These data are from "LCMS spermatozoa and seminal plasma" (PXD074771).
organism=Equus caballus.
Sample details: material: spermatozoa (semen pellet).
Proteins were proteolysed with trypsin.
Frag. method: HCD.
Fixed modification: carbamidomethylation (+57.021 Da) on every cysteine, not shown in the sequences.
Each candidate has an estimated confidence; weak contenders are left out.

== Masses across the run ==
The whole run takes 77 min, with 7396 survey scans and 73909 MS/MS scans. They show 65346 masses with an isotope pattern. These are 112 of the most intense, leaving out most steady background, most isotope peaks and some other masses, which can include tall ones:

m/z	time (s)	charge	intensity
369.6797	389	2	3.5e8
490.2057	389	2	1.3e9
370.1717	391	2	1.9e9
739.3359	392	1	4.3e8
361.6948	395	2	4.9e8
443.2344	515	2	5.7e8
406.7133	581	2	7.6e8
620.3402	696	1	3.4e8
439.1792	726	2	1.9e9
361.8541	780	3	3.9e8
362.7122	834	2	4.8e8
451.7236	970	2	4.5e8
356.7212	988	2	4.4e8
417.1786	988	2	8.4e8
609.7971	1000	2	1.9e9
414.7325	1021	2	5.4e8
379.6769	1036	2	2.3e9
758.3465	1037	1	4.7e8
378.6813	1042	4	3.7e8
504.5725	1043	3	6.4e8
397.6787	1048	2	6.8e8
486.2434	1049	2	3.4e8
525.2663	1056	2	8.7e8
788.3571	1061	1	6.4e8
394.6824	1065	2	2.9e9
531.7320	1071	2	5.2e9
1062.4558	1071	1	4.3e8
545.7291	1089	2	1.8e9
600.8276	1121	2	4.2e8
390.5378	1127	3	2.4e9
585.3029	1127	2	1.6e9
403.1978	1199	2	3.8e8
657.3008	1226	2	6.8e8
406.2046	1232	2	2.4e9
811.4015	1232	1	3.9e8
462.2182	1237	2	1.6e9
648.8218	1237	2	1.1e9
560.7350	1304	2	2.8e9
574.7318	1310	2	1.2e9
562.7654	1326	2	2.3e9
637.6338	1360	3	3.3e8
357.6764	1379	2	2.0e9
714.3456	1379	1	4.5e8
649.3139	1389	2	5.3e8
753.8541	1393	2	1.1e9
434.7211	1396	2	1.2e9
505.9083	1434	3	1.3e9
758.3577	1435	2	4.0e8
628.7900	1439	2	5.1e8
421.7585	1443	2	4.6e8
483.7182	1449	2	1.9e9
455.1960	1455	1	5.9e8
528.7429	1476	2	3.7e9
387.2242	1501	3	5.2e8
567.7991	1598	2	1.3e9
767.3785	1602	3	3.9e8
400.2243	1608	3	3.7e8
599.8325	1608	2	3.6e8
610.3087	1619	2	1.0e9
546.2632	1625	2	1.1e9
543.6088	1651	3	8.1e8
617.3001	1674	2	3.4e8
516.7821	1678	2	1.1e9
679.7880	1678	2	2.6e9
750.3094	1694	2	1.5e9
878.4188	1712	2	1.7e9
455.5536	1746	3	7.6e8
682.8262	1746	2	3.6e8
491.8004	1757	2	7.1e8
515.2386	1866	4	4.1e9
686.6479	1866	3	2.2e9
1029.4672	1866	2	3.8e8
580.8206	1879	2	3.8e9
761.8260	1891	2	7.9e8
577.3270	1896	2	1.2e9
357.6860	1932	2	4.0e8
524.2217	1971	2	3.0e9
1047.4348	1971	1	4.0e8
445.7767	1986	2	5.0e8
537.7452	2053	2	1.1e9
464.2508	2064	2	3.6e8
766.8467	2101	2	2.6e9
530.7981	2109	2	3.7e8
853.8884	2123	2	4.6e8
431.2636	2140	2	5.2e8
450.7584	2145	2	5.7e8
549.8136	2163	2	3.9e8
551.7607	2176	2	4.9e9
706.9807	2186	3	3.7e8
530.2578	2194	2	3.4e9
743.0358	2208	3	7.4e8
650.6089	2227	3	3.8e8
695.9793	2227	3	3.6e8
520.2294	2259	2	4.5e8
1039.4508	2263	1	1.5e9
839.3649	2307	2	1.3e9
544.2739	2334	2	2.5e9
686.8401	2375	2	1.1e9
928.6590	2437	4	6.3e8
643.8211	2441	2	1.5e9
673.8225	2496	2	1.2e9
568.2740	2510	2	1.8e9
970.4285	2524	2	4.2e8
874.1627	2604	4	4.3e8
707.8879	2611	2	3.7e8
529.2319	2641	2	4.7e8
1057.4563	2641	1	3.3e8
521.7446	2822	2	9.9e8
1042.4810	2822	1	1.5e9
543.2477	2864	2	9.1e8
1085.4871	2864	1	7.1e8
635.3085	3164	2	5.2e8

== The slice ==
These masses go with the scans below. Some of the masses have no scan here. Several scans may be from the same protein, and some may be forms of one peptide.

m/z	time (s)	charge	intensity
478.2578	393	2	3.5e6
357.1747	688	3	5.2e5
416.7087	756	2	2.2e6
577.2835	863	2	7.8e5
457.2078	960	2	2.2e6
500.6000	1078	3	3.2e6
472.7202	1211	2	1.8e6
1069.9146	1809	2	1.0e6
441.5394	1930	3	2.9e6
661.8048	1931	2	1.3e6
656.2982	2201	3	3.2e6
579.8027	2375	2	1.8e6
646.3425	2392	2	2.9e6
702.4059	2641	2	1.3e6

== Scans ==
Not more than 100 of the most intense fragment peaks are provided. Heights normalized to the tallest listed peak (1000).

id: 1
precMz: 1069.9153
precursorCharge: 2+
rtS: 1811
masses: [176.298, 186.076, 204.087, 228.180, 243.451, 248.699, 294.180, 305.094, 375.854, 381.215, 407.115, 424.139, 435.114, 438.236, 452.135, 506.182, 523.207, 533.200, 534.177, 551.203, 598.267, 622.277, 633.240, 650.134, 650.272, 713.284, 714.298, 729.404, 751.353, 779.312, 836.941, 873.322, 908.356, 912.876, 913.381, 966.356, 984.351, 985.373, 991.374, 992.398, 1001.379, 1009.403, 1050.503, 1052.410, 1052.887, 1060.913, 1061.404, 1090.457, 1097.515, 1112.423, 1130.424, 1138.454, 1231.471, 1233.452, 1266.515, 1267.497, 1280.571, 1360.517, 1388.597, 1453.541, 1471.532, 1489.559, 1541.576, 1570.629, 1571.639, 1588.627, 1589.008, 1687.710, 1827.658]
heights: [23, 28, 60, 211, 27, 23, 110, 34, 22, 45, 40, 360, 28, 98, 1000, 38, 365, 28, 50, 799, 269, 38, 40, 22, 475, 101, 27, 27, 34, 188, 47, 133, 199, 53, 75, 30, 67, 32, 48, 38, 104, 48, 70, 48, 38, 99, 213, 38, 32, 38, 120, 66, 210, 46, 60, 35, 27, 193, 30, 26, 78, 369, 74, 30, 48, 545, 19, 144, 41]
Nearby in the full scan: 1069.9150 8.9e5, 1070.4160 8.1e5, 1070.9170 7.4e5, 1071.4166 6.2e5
First choice: CGN[Ammonia-loss]HVVEETEQCDCGSFK (prob. 75%); else something unlisted (prob. 25%)
Peak identities:
- y2, 294.180
- y3, 381.215
- a4, 424.139
- b4-NH3, 435.114
- y4, 438.236
- b4, 452.135
- a5, 523.207
- b5-H2O, 533.200
- b5-NH3, 534.177
- b5, 551.203
- y5, 598.267
- a6, 622.277
- b6-NH3, 633.240
- b6, 650.272
- y6, 713.284
- b7, 779.312
- y7, 873.322
- b8, 908.356
- y15^2, 912.876
- y15^2 iso1, 913.381
- y8-NH3, 984.351
- y8, 1001.379
- b9, 1009.403
- precursor-H2O^2, 1060.913
- precursor-NH3^2, 1061.404
- y9-H2O, 1112.423
- y9, 1130.424
- b10, 1138.454
- y10, 1231.471
- b11, 1266.515
- y11, 1360.517
- y12-H2O, 1471.532
- y12, 1489.559
- b13, 1541.576
- y13-H2O, 1570.629
- y13-H2O iso1, 1571.639
- y13, 1588.627
- y14, 1687.710
- b16-H2O, 1827.658

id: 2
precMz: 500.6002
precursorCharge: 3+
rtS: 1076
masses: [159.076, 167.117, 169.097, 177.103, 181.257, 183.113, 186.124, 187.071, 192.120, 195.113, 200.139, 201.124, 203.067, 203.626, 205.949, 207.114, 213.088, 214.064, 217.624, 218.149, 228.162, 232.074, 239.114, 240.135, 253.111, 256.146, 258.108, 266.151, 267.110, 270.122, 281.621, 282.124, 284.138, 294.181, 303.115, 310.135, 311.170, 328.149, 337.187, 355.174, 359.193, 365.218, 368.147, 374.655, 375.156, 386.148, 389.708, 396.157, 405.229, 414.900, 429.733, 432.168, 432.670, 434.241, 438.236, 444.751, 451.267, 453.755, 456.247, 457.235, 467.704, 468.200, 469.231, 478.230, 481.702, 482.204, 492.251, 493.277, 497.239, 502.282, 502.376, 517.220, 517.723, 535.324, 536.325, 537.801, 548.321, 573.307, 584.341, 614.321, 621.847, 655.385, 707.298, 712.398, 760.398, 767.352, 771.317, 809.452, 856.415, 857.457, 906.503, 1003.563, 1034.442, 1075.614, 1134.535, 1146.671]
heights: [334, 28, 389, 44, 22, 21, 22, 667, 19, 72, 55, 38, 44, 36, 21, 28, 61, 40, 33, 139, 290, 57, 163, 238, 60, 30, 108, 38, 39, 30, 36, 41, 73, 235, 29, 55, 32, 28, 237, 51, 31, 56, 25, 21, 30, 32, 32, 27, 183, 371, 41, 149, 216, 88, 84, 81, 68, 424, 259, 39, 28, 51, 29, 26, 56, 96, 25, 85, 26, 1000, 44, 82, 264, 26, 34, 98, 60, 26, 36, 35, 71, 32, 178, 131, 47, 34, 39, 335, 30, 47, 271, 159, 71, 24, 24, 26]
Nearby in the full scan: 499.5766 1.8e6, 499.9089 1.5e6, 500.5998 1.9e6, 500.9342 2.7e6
First choice: DAAPAAPPPGAKPPDK (prob. 99%)
Peak identities:
- a2, 159.076
- int(PP-CO), 167.117
- int(AP), 169.097
- b2, 187.071
- int(PP), 195.113
- int(AK), 200.139
- int(PD), 213.088
- int(AAP), 240.135
- b3, 258.108
- int(APP), 266.151
- int(AAPA), 311.170
- int(PAAP), 337.187
- y3, 359.193
- y8^2, 405.229
- y13^3, 414.900
- int(PAAPP), 434.241
- y4-H2O, 438.236
- y9-H2O^2, 444.751
- int(PPGAK), 451.267
- y9^2, 453.755
- y4, 456.247
- y10-H2O^2, 493.277
- b6, 497.239
- y10^2, 502.282
- y11^2, 537.801
- int(PPPGAK), 548.321
- y5, 584.341
- y13^2, 621.847
- y7, 712.398
- y8, 809.452
- y9, 906.503
- y10, 1003.563

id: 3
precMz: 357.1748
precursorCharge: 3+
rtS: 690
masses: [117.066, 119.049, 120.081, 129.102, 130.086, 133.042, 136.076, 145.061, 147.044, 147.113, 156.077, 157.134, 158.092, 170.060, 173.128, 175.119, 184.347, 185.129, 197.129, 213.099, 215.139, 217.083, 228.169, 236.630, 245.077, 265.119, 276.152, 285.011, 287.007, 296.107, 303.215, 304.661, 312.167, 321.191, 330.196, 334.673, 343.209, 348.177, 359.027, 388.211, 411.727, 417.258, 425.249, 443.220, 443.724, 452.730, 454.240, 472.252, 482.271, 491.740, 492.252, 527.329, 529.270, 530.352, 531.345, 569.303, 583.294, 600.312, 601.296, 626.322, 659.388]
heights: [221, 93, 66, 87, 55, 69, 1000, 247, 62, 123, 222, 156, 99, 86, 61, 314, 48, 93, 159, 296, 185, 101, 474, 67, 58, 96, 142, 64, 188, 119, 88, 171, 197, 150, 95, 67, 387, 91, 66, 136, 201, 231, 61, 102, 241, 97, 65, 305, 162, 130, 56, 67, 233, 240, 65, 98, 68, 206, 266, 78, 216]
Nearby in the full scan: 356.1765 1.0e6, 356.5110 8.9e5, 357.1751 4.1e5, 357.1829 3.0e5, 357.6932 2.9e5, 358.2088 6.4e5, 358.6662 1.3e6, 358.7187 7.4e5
First choice: SCYEINKR (prob. 99%)
Peak identities:
- imm(C(cam)), 133.042
- imm(Y), 136.076
- y1-NH3, 158.092
- y1, 175.119
- y2, 303.215
- y5-H2O^2, 321.191
- y5^2, 330.196
- y6^2, 411.727
- y3, 417.258
- y7^2, 491.740
- y5, 659.388

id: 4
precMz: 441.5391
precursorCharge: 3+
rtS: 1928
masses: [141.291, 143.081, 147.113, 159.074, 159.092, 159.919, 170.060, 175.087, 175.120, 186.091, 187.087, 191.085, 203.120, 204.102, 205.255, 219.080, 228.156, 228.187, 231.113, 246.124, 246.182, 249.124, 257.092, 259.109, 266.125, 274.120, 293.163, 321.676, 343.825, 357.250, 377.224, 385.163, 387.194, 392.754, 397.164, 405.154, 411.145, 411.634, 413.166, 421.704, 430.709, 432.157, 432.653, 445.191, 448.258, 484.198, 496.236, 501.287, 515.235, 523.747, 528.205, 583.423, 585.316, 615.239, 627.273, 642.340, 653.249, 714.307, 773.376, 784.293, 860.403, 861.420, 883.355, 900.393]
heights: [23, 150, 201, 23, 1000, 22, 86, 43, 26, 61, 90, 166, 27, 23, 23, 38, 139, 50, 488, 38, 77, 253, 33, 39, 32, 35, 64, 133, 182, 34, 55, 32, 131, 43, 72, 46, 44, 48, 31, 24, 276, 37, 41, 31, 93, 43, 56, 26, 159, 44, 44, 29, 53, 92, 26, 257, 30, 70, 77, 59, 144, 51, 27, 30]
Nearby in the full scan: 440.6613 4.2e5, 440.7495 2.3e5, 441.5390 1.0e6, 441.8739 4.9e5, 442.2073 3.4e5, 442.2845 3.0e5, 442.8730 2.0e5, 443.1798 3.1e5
First choice: EFWSMGHAMVK (prob. 99%)
Peak identities:
- y1, 147.113
- imm(W), 159.092
- int(SM-CO), 191.085
- int(SM), 219.080
- int(WS-CO), 246.124
- y2, 246.182
- a2, 249.124
- b2-H2O, 259.109
- int(GHA), 266.125
- int(WS), 274.120
- y5^2, 293.163
- y6^2, 321.676
- y3, 377.224
- y7^2, 387.194
- int(MGHA), 397.164
- y8-H2O^2, 421.704
- y8^2, 430.709
- b3-H2O, 445.191
- y4, 448.258
- y9-NH3^2, 515.235
- y9^2, 523.747
- y5, 585.316
- y6, 642.340
- y7, 773.376
- y8, 860.403

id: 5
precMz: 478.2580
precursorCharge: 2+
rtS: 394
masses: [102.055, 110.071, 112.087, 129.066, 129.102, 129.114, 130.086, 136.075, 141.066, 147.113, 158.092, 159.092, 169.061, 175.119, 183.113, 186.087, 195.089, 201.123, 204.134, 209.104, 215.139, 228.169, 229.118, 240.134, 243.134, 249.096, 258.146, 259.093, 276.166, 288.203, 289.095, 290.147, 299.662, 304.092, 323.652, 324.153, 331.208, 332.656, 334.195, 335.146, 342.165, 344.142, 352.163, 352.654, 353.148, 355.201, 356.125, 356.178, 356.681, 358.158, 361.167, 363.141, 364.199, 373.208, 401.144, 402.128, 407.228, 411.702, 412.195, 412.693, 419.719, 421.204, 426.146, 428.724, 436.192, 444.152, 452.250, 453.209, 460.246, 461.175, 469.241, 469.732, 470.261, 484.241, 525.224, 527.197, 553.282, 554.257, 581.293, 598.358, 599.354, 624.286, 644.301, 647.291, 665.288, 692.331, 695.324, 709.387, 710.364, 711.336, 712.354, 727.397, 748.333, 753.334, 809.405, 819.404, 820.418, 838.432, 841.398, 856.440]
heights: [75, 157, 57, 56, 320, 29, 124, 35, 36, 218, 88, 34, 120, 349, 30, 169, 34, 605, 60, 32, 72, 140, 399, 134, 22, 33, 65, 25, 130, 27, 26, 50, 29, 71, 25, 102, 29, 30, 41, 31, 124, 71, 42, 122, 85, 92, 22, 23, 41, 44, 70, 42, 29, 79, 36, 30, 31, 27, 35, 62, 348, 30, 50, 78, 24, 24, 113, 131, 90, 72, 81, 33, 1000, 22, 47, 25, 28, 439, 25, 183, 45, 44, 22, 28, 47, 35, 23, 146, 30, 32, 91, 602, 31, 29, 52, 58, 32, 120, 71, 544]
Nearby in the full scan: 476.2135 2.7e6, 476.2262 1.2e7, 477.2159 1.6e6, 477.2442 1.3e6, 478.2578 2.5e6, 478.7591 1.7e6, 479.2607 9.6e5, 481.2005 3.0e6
First choice: VEEKPPEK (prob. 99%)
Peak identities:
- imm(E), 102.055
- y1-H2O, 129.102
- y1-NH3, 130.086
- y1, 147.113
- a2, 201.123
- b2, 229.118
- y2-H2O, 258.146
- int(EE), 259.093
- int(PPE), 324.153
- y3-H2O, 355.201
- y3-NH3, 356.178
- b3, 358.158
- y6^2, 364.199
- y3, 373.208
- y7-H2O^2, 419.719
- y7^2, 428.724
- y4-H2O, 452.250
- y4, 470.261
- int(EEKP), 484.241
- y5, 598.358
- y6-H2O, 709.387
- y6-NH3, 710.364
- y6, 727.397
- b7, 809.405
- y7-H2O, 838.432
- y7, 856.440

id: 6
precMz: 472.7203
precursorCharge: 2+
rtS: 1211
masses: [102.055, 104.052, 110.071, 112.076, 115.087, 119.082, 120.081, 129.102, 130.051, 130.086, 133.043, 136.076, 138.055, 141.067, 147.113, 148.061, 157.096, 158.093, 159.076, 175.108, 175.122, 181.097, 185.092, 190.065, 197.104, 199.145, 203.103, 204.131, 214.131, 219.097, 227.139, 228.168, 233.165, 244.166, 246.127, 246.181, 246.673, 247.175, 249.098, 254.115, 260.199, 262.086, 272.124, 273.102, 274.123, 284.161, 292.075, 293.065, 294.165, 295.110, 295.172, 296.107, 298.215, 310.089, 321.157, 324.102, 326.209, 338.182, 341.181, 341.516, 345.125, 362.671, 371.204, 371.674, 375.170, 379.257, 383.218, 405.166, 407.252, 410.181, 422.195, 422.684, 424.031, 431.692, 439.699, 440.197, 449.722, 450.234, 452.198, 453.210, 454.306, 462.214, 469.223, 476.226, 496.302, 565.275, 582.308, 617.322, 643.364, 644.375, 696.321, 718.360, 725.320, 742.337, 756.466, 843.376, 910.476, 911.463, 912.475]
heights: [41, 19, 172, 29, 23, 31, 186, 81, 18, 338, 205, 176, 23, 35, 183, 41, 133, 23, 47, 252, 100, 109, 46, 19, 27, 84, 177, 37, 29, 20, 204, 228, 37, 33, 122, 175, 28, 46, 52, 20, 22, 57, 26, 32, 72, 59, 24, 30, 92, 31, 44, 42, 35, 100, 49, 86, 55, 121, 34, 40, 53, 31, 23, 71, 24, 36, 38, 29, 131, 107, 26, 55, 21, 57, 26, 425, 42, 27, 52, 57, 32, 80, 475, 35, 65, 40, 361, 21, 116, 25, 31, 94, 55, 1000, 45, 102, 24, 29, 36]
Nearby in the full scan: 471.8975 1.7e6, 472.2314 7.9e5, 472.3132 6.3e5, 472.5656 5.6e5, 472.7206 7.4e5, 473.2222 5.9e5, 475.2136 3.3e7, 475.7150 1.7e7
First choice: TTCIMYR (prob. 99%)
Peak identities:
- imm(M), 104.052
- imm(C(cam)), 133.043
- imm(Y), 136.076
- y1-NH3, 158.093
- a2, 175.108
- y1, 175.122
- b2-H2O, 185.092
- b2, 203.103
- y2-NH3, 321.157
- y2, 338.182
- b3-H2O, 345.125
- y5^2, 371.674
- int(TCI), 375.170
- int(CIM), 405.166
- y6^2, 422.195
- y3-NH3, 452.198
- y3, 469.223
- y4-NH3, 565.275
- y4, 582.308
- y5-NH3, 725.320
- y5, 742.337
- y6, 843.376

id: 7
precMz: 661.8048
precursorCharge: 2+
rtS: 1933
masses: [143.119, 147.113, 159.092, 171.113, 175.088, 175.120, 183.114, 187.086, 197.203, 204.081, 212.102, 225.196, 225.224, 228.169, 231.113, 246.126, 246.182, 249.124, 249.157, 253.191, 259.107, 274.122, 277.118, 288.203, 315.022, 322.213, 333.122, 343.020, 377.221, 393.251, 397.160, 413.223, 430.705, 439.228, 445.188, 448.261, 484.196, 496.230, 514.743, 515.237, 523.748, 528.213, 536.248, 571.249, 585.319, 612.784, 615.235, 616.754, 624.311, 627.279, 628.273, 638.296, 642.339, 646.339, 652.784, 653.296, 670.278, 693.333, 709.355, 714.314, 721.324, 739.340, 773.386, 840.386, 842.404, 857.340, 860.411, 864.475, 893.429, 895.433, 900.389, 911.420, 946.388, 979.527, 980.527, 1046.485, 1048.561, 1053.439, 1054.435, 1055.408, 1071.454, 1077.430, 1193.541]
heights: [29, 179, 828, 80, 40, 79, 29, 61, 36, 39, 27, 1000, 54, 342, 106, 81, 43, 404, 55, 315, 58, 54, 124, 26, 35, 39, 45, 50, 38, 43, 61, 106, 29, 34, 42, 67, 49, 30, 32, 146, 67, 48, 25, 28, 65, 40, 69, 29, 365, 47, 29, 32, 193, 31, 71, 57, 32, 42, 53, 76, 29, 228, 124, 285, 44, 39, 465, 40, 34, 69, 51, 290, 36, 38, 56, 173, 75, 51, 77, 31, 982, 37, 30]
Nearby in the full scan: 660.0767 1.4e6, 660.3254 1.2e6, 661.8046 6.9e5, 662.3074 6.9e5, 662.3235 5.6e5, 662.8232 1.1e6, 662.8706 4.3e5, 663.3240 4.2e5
The same neutral mass as scan 4, at another charge and at about the same time. Recurring here: scan 4's y3, y4, y5, y6, y7, y8, y8^2 and y9^2.
First choice: EFWSMGHAMVK (prob. 99%)
Peak identities:
- y1, 147.113
- imm(W), 159.092
- y2-H2O, 228.169
- y2, 246.182
- a2, 249.124
- b2-H2O, 259.107
- b2, 277.118
- y3, 377.221
- y8^2, 430.705
- b3-H2O, 445.188
- y4, 448.261
- y9-H2O^2, 514.743
- y9-NH3^2, 515.237
- y9^2, 523.748
- y5, 585.319
- y6, 642.339
- precursor-NH3^2, 653.296
- y7, 773.386
- y8-H2O, 842.404
- b7-H2O, 857.340
- y8, 860.411
- b8, 946.388
- y9, 1046.485
- b9, 1077.430

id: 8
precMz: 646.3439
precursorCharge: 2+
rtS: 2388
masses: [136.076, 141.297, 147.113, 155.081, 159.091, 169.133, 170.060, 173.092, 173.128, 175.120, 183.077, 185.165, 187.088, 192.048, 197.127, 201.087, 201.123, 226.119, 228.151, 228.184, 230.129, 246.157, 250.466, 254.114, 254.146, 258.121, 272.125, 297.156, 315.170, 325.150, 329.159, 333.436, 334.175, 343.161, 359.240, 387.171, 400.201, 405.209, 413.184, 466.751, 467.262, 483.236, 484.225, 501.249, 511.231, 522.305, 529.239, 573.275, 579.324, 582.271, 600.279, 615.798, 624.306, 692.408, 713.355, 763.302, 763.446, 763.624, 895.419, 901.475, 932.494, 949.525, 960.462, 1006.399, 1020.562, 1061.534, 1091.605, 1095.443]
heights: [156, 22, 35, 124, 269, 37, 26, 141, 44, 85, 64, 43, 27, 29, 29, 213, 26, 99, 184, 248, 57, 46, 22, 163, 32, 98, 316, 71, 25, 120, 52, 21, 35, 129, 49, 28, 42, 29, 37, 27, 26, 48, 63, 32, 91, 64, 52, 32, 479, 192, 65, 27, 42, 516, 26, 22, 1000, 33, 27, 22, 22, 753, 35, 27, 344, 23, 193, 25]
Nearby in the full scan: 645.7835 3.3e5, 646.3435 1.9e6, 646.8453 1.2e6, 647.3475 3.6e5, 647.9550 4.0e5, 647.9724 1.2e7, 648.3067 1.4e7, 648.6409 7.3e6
First choice: EAAAWALGYIAR (prob. 99%)
Peak identities:
- imm(Y), 136.076
- imm(W), 159.091
- a2, 173.092
- y1, 175.120
- b2-H2O, 183.077
- b2, 201.087
- y2, 246.157
- b3-H2O, 254.114
- b3, 272.125
- b4-H2O, 325.150
- int(AAW), 329.159
- int(LGY), 334.175
- b4, 343.161
- y3, 359.240
- int(AAAW), 400.201
- y8-NH3^2, 466.751
- a5, 501.249
- b5-H2O, 511.231
- y4, 522.305
- b5, 529.239
- y5, 579.324
- b6-H2O, 582.271
- b6, 600.279
- y6, 692.408
- b7, 713.355
- y7, 763.446
- y8-NH3, 932.494
- y8, 949.525
- y9, 1020.562
- y10, 1091.605

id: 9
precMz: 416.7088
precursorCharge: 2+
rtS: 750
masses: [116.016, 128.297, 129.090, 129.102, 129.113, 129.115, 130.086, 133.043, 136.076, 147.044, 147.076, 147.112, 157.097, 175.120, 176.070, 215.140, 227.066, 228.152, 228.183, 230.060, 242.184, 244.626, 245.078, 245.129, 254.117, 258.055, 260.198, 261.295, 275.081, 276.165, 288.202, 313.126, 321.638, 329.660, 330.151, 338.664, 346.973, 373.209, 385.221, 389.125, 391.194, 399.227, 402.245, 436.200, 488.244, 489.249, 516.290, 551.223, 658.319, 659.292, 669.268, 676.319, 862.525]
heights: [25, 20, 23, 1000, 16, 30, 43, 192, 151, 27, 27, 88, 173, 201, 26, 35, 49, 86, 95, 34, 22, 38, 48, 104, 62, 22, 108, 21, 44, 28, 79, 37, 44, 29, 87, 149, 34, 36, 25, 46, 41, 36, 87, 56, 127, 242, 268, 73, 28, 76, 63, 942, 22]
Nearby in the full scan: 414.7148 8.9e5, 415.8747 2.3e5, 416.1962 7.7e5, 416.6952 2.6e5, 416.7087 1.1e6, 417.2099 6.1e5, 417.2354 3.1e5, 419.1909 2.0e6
First choice: GVCNNLR (prob. 99%)
Peak identities:
- a2, 129.102
- imm(R), 129.113
- imm(C(cam)), 133.043
- b2, 157.097
- y1, 175.120
- int(CN), 275.081
- y2, 288.202
- y5-NH3^2, 330.151
- y5^2, 338.664
- y3-NH3, 385.221
- int(CNN), 389.125
- y3, 402.245
- y4, 516.290
- y5-NH3, 659.292
- y5, 676.319

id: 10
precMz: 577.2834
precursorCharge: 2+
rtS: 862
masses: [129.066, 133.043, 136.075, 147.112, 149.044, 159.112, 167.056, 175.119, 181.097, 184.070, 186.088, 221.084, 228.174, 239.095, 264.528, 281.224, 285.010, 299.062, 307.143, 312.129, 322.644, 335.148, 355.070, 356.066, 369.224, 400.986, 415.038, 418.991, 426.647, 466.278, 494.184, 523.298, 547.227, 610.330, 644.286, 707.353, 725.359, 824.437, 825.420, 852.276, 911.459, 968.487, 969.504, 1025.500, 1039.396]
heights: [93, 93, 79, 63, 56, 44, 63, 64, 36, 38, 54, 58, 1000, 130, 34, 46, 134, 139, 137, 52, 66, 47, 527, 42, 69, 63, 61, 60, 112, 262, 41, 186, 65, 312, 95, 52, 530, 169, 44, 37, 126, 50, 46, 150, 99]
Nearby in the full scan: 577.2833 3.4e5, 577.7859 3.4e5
First choice: GAGGSVDSGPPPR (prob. 99%)
Peak identities:
- b2, 129.066
- y1, 175.119
- b3, 186.088
- b5-H2O, 312.129
- y3, 369.224
- y4, 466.278
- y5, 523.298
- y6, 610.330
- y7-H2O, 707.353
- y7, 725.359
- y8, 824.437
- y9, 911.459
- y10, 968.487
- y11, 1025.500

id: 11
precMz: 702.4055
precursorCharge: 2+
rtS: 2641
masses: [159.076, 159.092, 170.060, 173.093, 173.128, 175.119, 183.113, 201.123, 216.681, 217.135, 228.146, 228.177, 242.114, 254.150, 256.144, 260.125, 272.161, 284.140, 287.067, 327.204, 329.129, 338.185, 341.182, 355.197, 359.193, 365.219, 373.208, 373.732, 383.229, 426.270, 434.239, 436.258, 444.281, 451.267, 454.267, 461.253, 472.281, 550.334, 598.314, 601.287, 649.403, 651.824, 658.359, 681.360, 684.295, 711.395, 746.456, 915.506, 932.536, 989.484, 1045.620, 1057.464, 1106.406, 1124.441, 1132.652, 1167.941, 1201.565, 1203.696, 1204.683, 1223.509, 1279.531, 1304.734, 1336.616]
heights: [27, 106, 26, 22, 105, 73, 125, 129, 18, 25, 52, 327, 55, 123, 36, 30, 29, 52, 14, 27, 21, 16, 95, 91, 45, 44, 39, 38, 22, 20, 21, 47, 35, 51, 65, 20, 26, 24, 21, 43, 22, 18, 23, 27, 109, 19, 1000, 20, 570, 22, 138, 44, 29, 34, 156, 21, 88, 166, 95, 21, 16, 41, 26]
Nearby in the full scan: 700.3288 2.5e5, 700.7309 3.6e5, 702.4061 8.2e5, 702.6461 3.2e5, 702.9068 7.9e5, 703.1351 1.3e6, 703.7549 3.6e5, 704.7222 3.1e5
First choice: VTASLWPVVYLR (prob. 99%)
Peak identities:
- int(AS), 159.076
- imm(W), 159.092
- int(TA), 173.093
- a2, 173.128
- y1, 175.119
- b2-H2O, 183.113
- b2, 201.123
- int(TAS-H2O), 242.114
- b3-H2O, 254.150
- int(WP-CO), 256.144
- int(TAS), 260.125
- b3, 272.161
- int(WP), 284.140
- b4-H2O, 341.182
- b4, 359.193
- y6-NH3^2, 365.219
- int(TASL), 373.208
- y6^2, 373.732
- y3-NH3, 434.239
- a5, 444.281
- y3, 451.267
- b5-H2O, 454.267
- b5, 472.281
- y4, 550.334
- y5, 649.403
- b6, 658.359
- y6, 746.456
- y7-NH3, 915.506
- y7, 932.536
- y8, 1045.620
- y9, 1132.652
- y10, 1203.696
- y11, 1304.734

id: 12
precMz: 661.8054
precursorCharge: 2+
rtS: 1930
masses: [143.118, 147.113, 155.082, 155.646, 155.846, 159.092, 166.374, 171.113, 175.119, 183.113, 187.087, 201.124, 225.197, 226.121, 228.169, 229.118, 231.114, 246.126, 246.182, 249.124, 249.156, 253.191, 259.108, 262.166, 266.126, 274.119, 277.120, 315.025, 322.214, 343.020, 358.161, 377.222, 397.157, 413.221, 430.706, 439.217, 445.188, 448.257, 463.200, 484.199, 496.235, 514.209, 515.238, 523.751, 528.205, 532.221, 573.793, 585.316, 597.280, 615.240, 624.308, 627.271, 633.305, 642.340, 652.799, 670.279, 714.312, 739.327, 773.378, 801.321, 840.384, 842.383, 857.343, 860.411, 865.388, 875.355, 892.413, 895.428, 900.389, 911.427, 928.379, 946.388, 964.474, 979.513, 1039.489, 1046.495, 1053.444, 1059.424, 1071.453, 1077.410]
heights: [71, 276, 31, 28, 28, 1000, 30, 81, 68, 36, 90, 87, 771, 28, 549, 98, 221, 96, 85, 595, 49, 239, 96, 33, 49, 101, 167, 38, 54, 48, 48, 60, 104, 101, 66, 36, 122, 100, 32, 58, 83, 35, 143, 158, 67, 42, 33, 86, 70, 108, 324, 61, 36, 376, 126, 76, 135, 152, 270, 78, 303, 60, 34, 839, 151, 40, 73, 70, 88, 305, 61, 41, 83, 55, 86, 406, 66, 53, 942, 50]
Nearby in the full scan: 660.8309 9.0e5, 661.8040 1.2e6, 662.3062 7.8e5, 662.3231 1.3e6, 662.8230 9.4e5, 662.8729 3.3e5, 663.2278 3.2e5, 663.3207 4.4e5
Same neutral mass as scan 4, in a different charge state and at about the same time. Recurring here: that scan's y3, y4, y5, y6, y7, y8, y8^2 and y9^2.
First choice: EFWSMGHAMVK (prob. 99%)
Peak identities:
- y1, 147.113
- imm(W), 159.092
- y2-H2O, 228.169
- y2, 246.182
- a2, 249.124
- b2-H2O, 259.108
- int(GHA), 266.126
- int(WS), 274.119
- b2, 277.120
- y3, 377.222
- y8^2, 430.706
- b3-H2O, 445.188
- y4, 448.257
- b3, 463.200
- y9-NH3^2, 515.238
- y9^2, 523.751
- b4-H2O, 532.221
- y5, 585.316
- y10^2, 597.280
- y6, 642.340
- precursor-H2O^2, 652.799
- y7, 773.378
- b7-H2O, 857.343
- y8, 860.411
- b7, 875.355
- b8-H2O, 928.379
- b8, 946.388
- y9, 1046.495
- b9-H2O, 1059.424
- b9, 1077.410

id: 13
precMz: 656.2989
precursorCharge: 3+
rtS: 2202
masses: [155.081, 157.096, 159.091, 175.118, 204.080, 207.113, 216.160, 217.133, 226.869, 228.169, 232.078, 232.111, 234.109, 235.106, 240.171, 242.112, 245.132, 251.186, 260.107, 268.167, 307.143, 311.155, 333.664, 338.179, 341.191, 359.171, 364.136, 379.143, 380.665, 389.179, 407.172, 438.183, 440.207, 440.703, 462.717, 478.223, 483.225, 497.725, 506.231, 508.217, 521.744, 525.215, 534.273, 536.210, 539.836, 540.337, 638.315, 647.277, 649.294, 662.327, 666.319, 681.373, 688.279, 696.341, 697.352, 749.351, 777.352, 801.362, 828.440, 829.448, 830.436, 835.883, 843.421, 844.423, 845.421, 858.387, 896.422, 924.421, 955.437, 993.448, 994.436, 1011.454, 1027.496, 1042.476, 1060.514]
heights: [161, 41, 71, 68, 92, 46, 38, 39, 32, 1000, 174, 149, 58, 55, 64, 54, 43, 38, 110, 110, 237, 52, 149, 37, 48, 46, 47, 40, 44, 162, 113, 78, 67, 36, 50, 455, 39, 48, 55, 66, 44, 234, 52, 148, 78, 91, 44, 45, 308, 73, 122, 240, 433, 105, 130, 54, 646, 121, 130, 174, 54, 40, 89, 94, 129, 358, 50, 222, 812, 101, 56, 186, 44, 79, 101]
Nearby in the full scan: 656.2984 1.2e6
First choice: DGPHELQFSPGIYSMCK at M+1 (prob. 99%)
Peak identities:
- int(GP), 155.081
- int(FS-CO), 207.113
- int(FS), 235.106
- a3, 242.112
- int(PGI), 268.167
- y2, 307.143
- b7-NH3^2, 380.665
- b7^2, 389.179
- y3, 438.183
- b8^2, 462.717
- y8^2, 478.223
- b9^2, 506.231
- a5, 508.217
- y9^2, 521.744
- y4, 525.215
- b5, 536.210
- b6, 649.294
- y5, 688.279
- b7, 777.352
- y6, 801.362
- y7, 858.387
- a8, 896.422
- b8, 924.421
- y8, 955.437
- b9-H2O, 993.448
- b9, 1011.454
- y9, 1042.476

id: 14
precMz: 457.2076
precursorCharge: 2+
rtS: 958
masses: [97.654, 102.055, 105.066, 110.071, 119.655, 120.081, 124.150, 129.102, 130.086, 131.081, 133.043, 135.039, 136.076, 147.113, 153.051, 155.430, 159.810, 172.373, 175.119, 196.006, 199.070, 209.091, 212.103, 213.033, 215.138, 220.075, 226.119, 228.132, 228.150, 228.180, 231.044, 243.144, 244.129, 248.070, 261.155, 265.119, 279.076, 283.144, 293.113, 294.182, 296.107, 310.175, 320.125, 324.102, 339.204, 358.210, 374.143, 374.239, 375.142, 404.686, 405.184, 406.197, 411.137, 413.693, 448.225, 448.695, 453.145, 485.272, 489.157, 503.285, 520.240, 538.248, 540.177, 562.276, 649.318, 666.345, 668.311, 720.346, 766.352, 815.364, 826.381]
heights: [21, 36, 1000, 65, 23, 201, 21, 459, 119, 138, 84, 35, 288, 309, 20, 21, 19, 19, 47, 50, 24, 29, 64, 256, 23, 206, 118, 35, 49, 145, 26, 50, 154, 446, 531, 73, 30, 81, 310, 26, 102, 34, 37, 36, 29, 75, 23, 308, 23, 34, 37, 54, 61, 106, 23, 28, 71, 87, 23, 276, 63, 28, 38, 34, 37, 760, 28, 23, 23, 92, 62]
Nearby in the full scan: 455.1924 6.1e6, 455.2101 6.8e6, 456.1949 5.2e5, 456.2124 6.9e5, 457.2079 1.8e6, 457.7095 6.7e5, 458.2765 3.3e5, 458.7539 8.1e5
Against scan 3, this peptide measures about 156.10 Da lighter. Moved by the same mass, divided by the ion's charge: scan 3's y2 to 147.113 (y1 here), y3 to 261.155 (y2 here), y5 to 503.285 (y4 here), y7^2 to 413.693 (y6^2 here).
First choice: SCYEINK (prob. 99%)
Peak identities:
- imm(E), 102.055
- y1-H2O, 129.102
- y1-NH3, 130.086
- imm(C(cam)), 133.043
- imm(Y), 136.076
- y1, 147.113
- a2, 220.075
- y4-H2O^2, 243.144
- y2-NH3, 244.129
- b2, 248.070
- y2, 261.155
- int(YE-CO), 265.119
- int(YE), 293.113
- int(CY-CO), 296.107
- int(CY), 324.102
- y3, 374.239
- y6-H2O^2, 404.686
- y6-NH3^2, 405.184
- int(YEI), 406.197
- b3, 411.137
- y6^2, 413.693
- precursor-NH3^2, 448.695
- int(CYE), 453.145
- y4-H2O, 485.272
- y4, 503.285
- int(YEIN), 520.240
- b4, 540.177
- y5-NH3, 649.318
- y5, 666.345
- y6, 826.381

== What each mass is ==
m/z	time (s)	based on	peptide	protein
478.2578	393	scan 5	VEEKPPEK	CMTM2
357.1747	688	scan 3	SCYEINKR	ADAM metallopeptidase domain 21 (A0A3Q2HFC8)
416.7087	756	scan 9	GVCNNLR	ADAM metallopeptidase domain 21 (A0A3Q2HFC8)
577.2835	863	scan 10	GAGGSVDSGPPPR	ADAM metallopeptidase domain 21 (A0A3Q2HFC8)
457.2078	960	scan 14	SCYEINK	ADAM metallopeptidase domain 21 (A0A3Q2HFC8)
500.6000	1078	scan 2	DAAPAAPPPGAKPPDK	CMTM2
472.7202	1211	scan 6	TTCIMYR	ADAM metallopeptidase domain 21 (A0A3Q2HFC8)
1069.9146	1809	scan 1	CGN[Ammonia-loss]HVVEETEQCDCGSFK (uncertain)	ADAM metallopeptidase domain 21 (A0A3Q2HFC8), if the peptide is right
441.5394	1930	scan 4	EFWSMGHAMVK	CMTM2
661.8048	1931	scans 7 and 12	EFWSMGHAMVK	CMTM2
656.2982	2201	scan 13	DGPHELQFSPGIYSMCK at M+1	ADAM metallopeptidase domain 21 (A0A3Q2HFC8)
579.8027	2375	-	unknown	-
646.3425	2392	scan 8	EAAAWALGYIAR	SPAG6
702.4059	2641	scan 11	VTASLWPVVYLR	ADAM metallopeptidase domain 21 (A0A3Q2HFC8)

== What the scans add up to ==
- Scans 2, 4, 5, 7 and 12: 3 peptides of CKLF like MARVEL transmembrane domain containing 2 (CMTM2, F6TWG9). These scans cover residues 10-25, 30-37 and 64-74 of its 245 residues.
- Scans 3, 6, 9, 10, 11, 13 and 14: 7 peptides of ADAM metallopeptidase domain 21 (LOC111770448, A0A3Q2HFC8). These scans cover residues 304-320, 364-370, 534-541, 651-657, 674-686 and 691-702 of its 741 residues. Scan 1 may belong here too.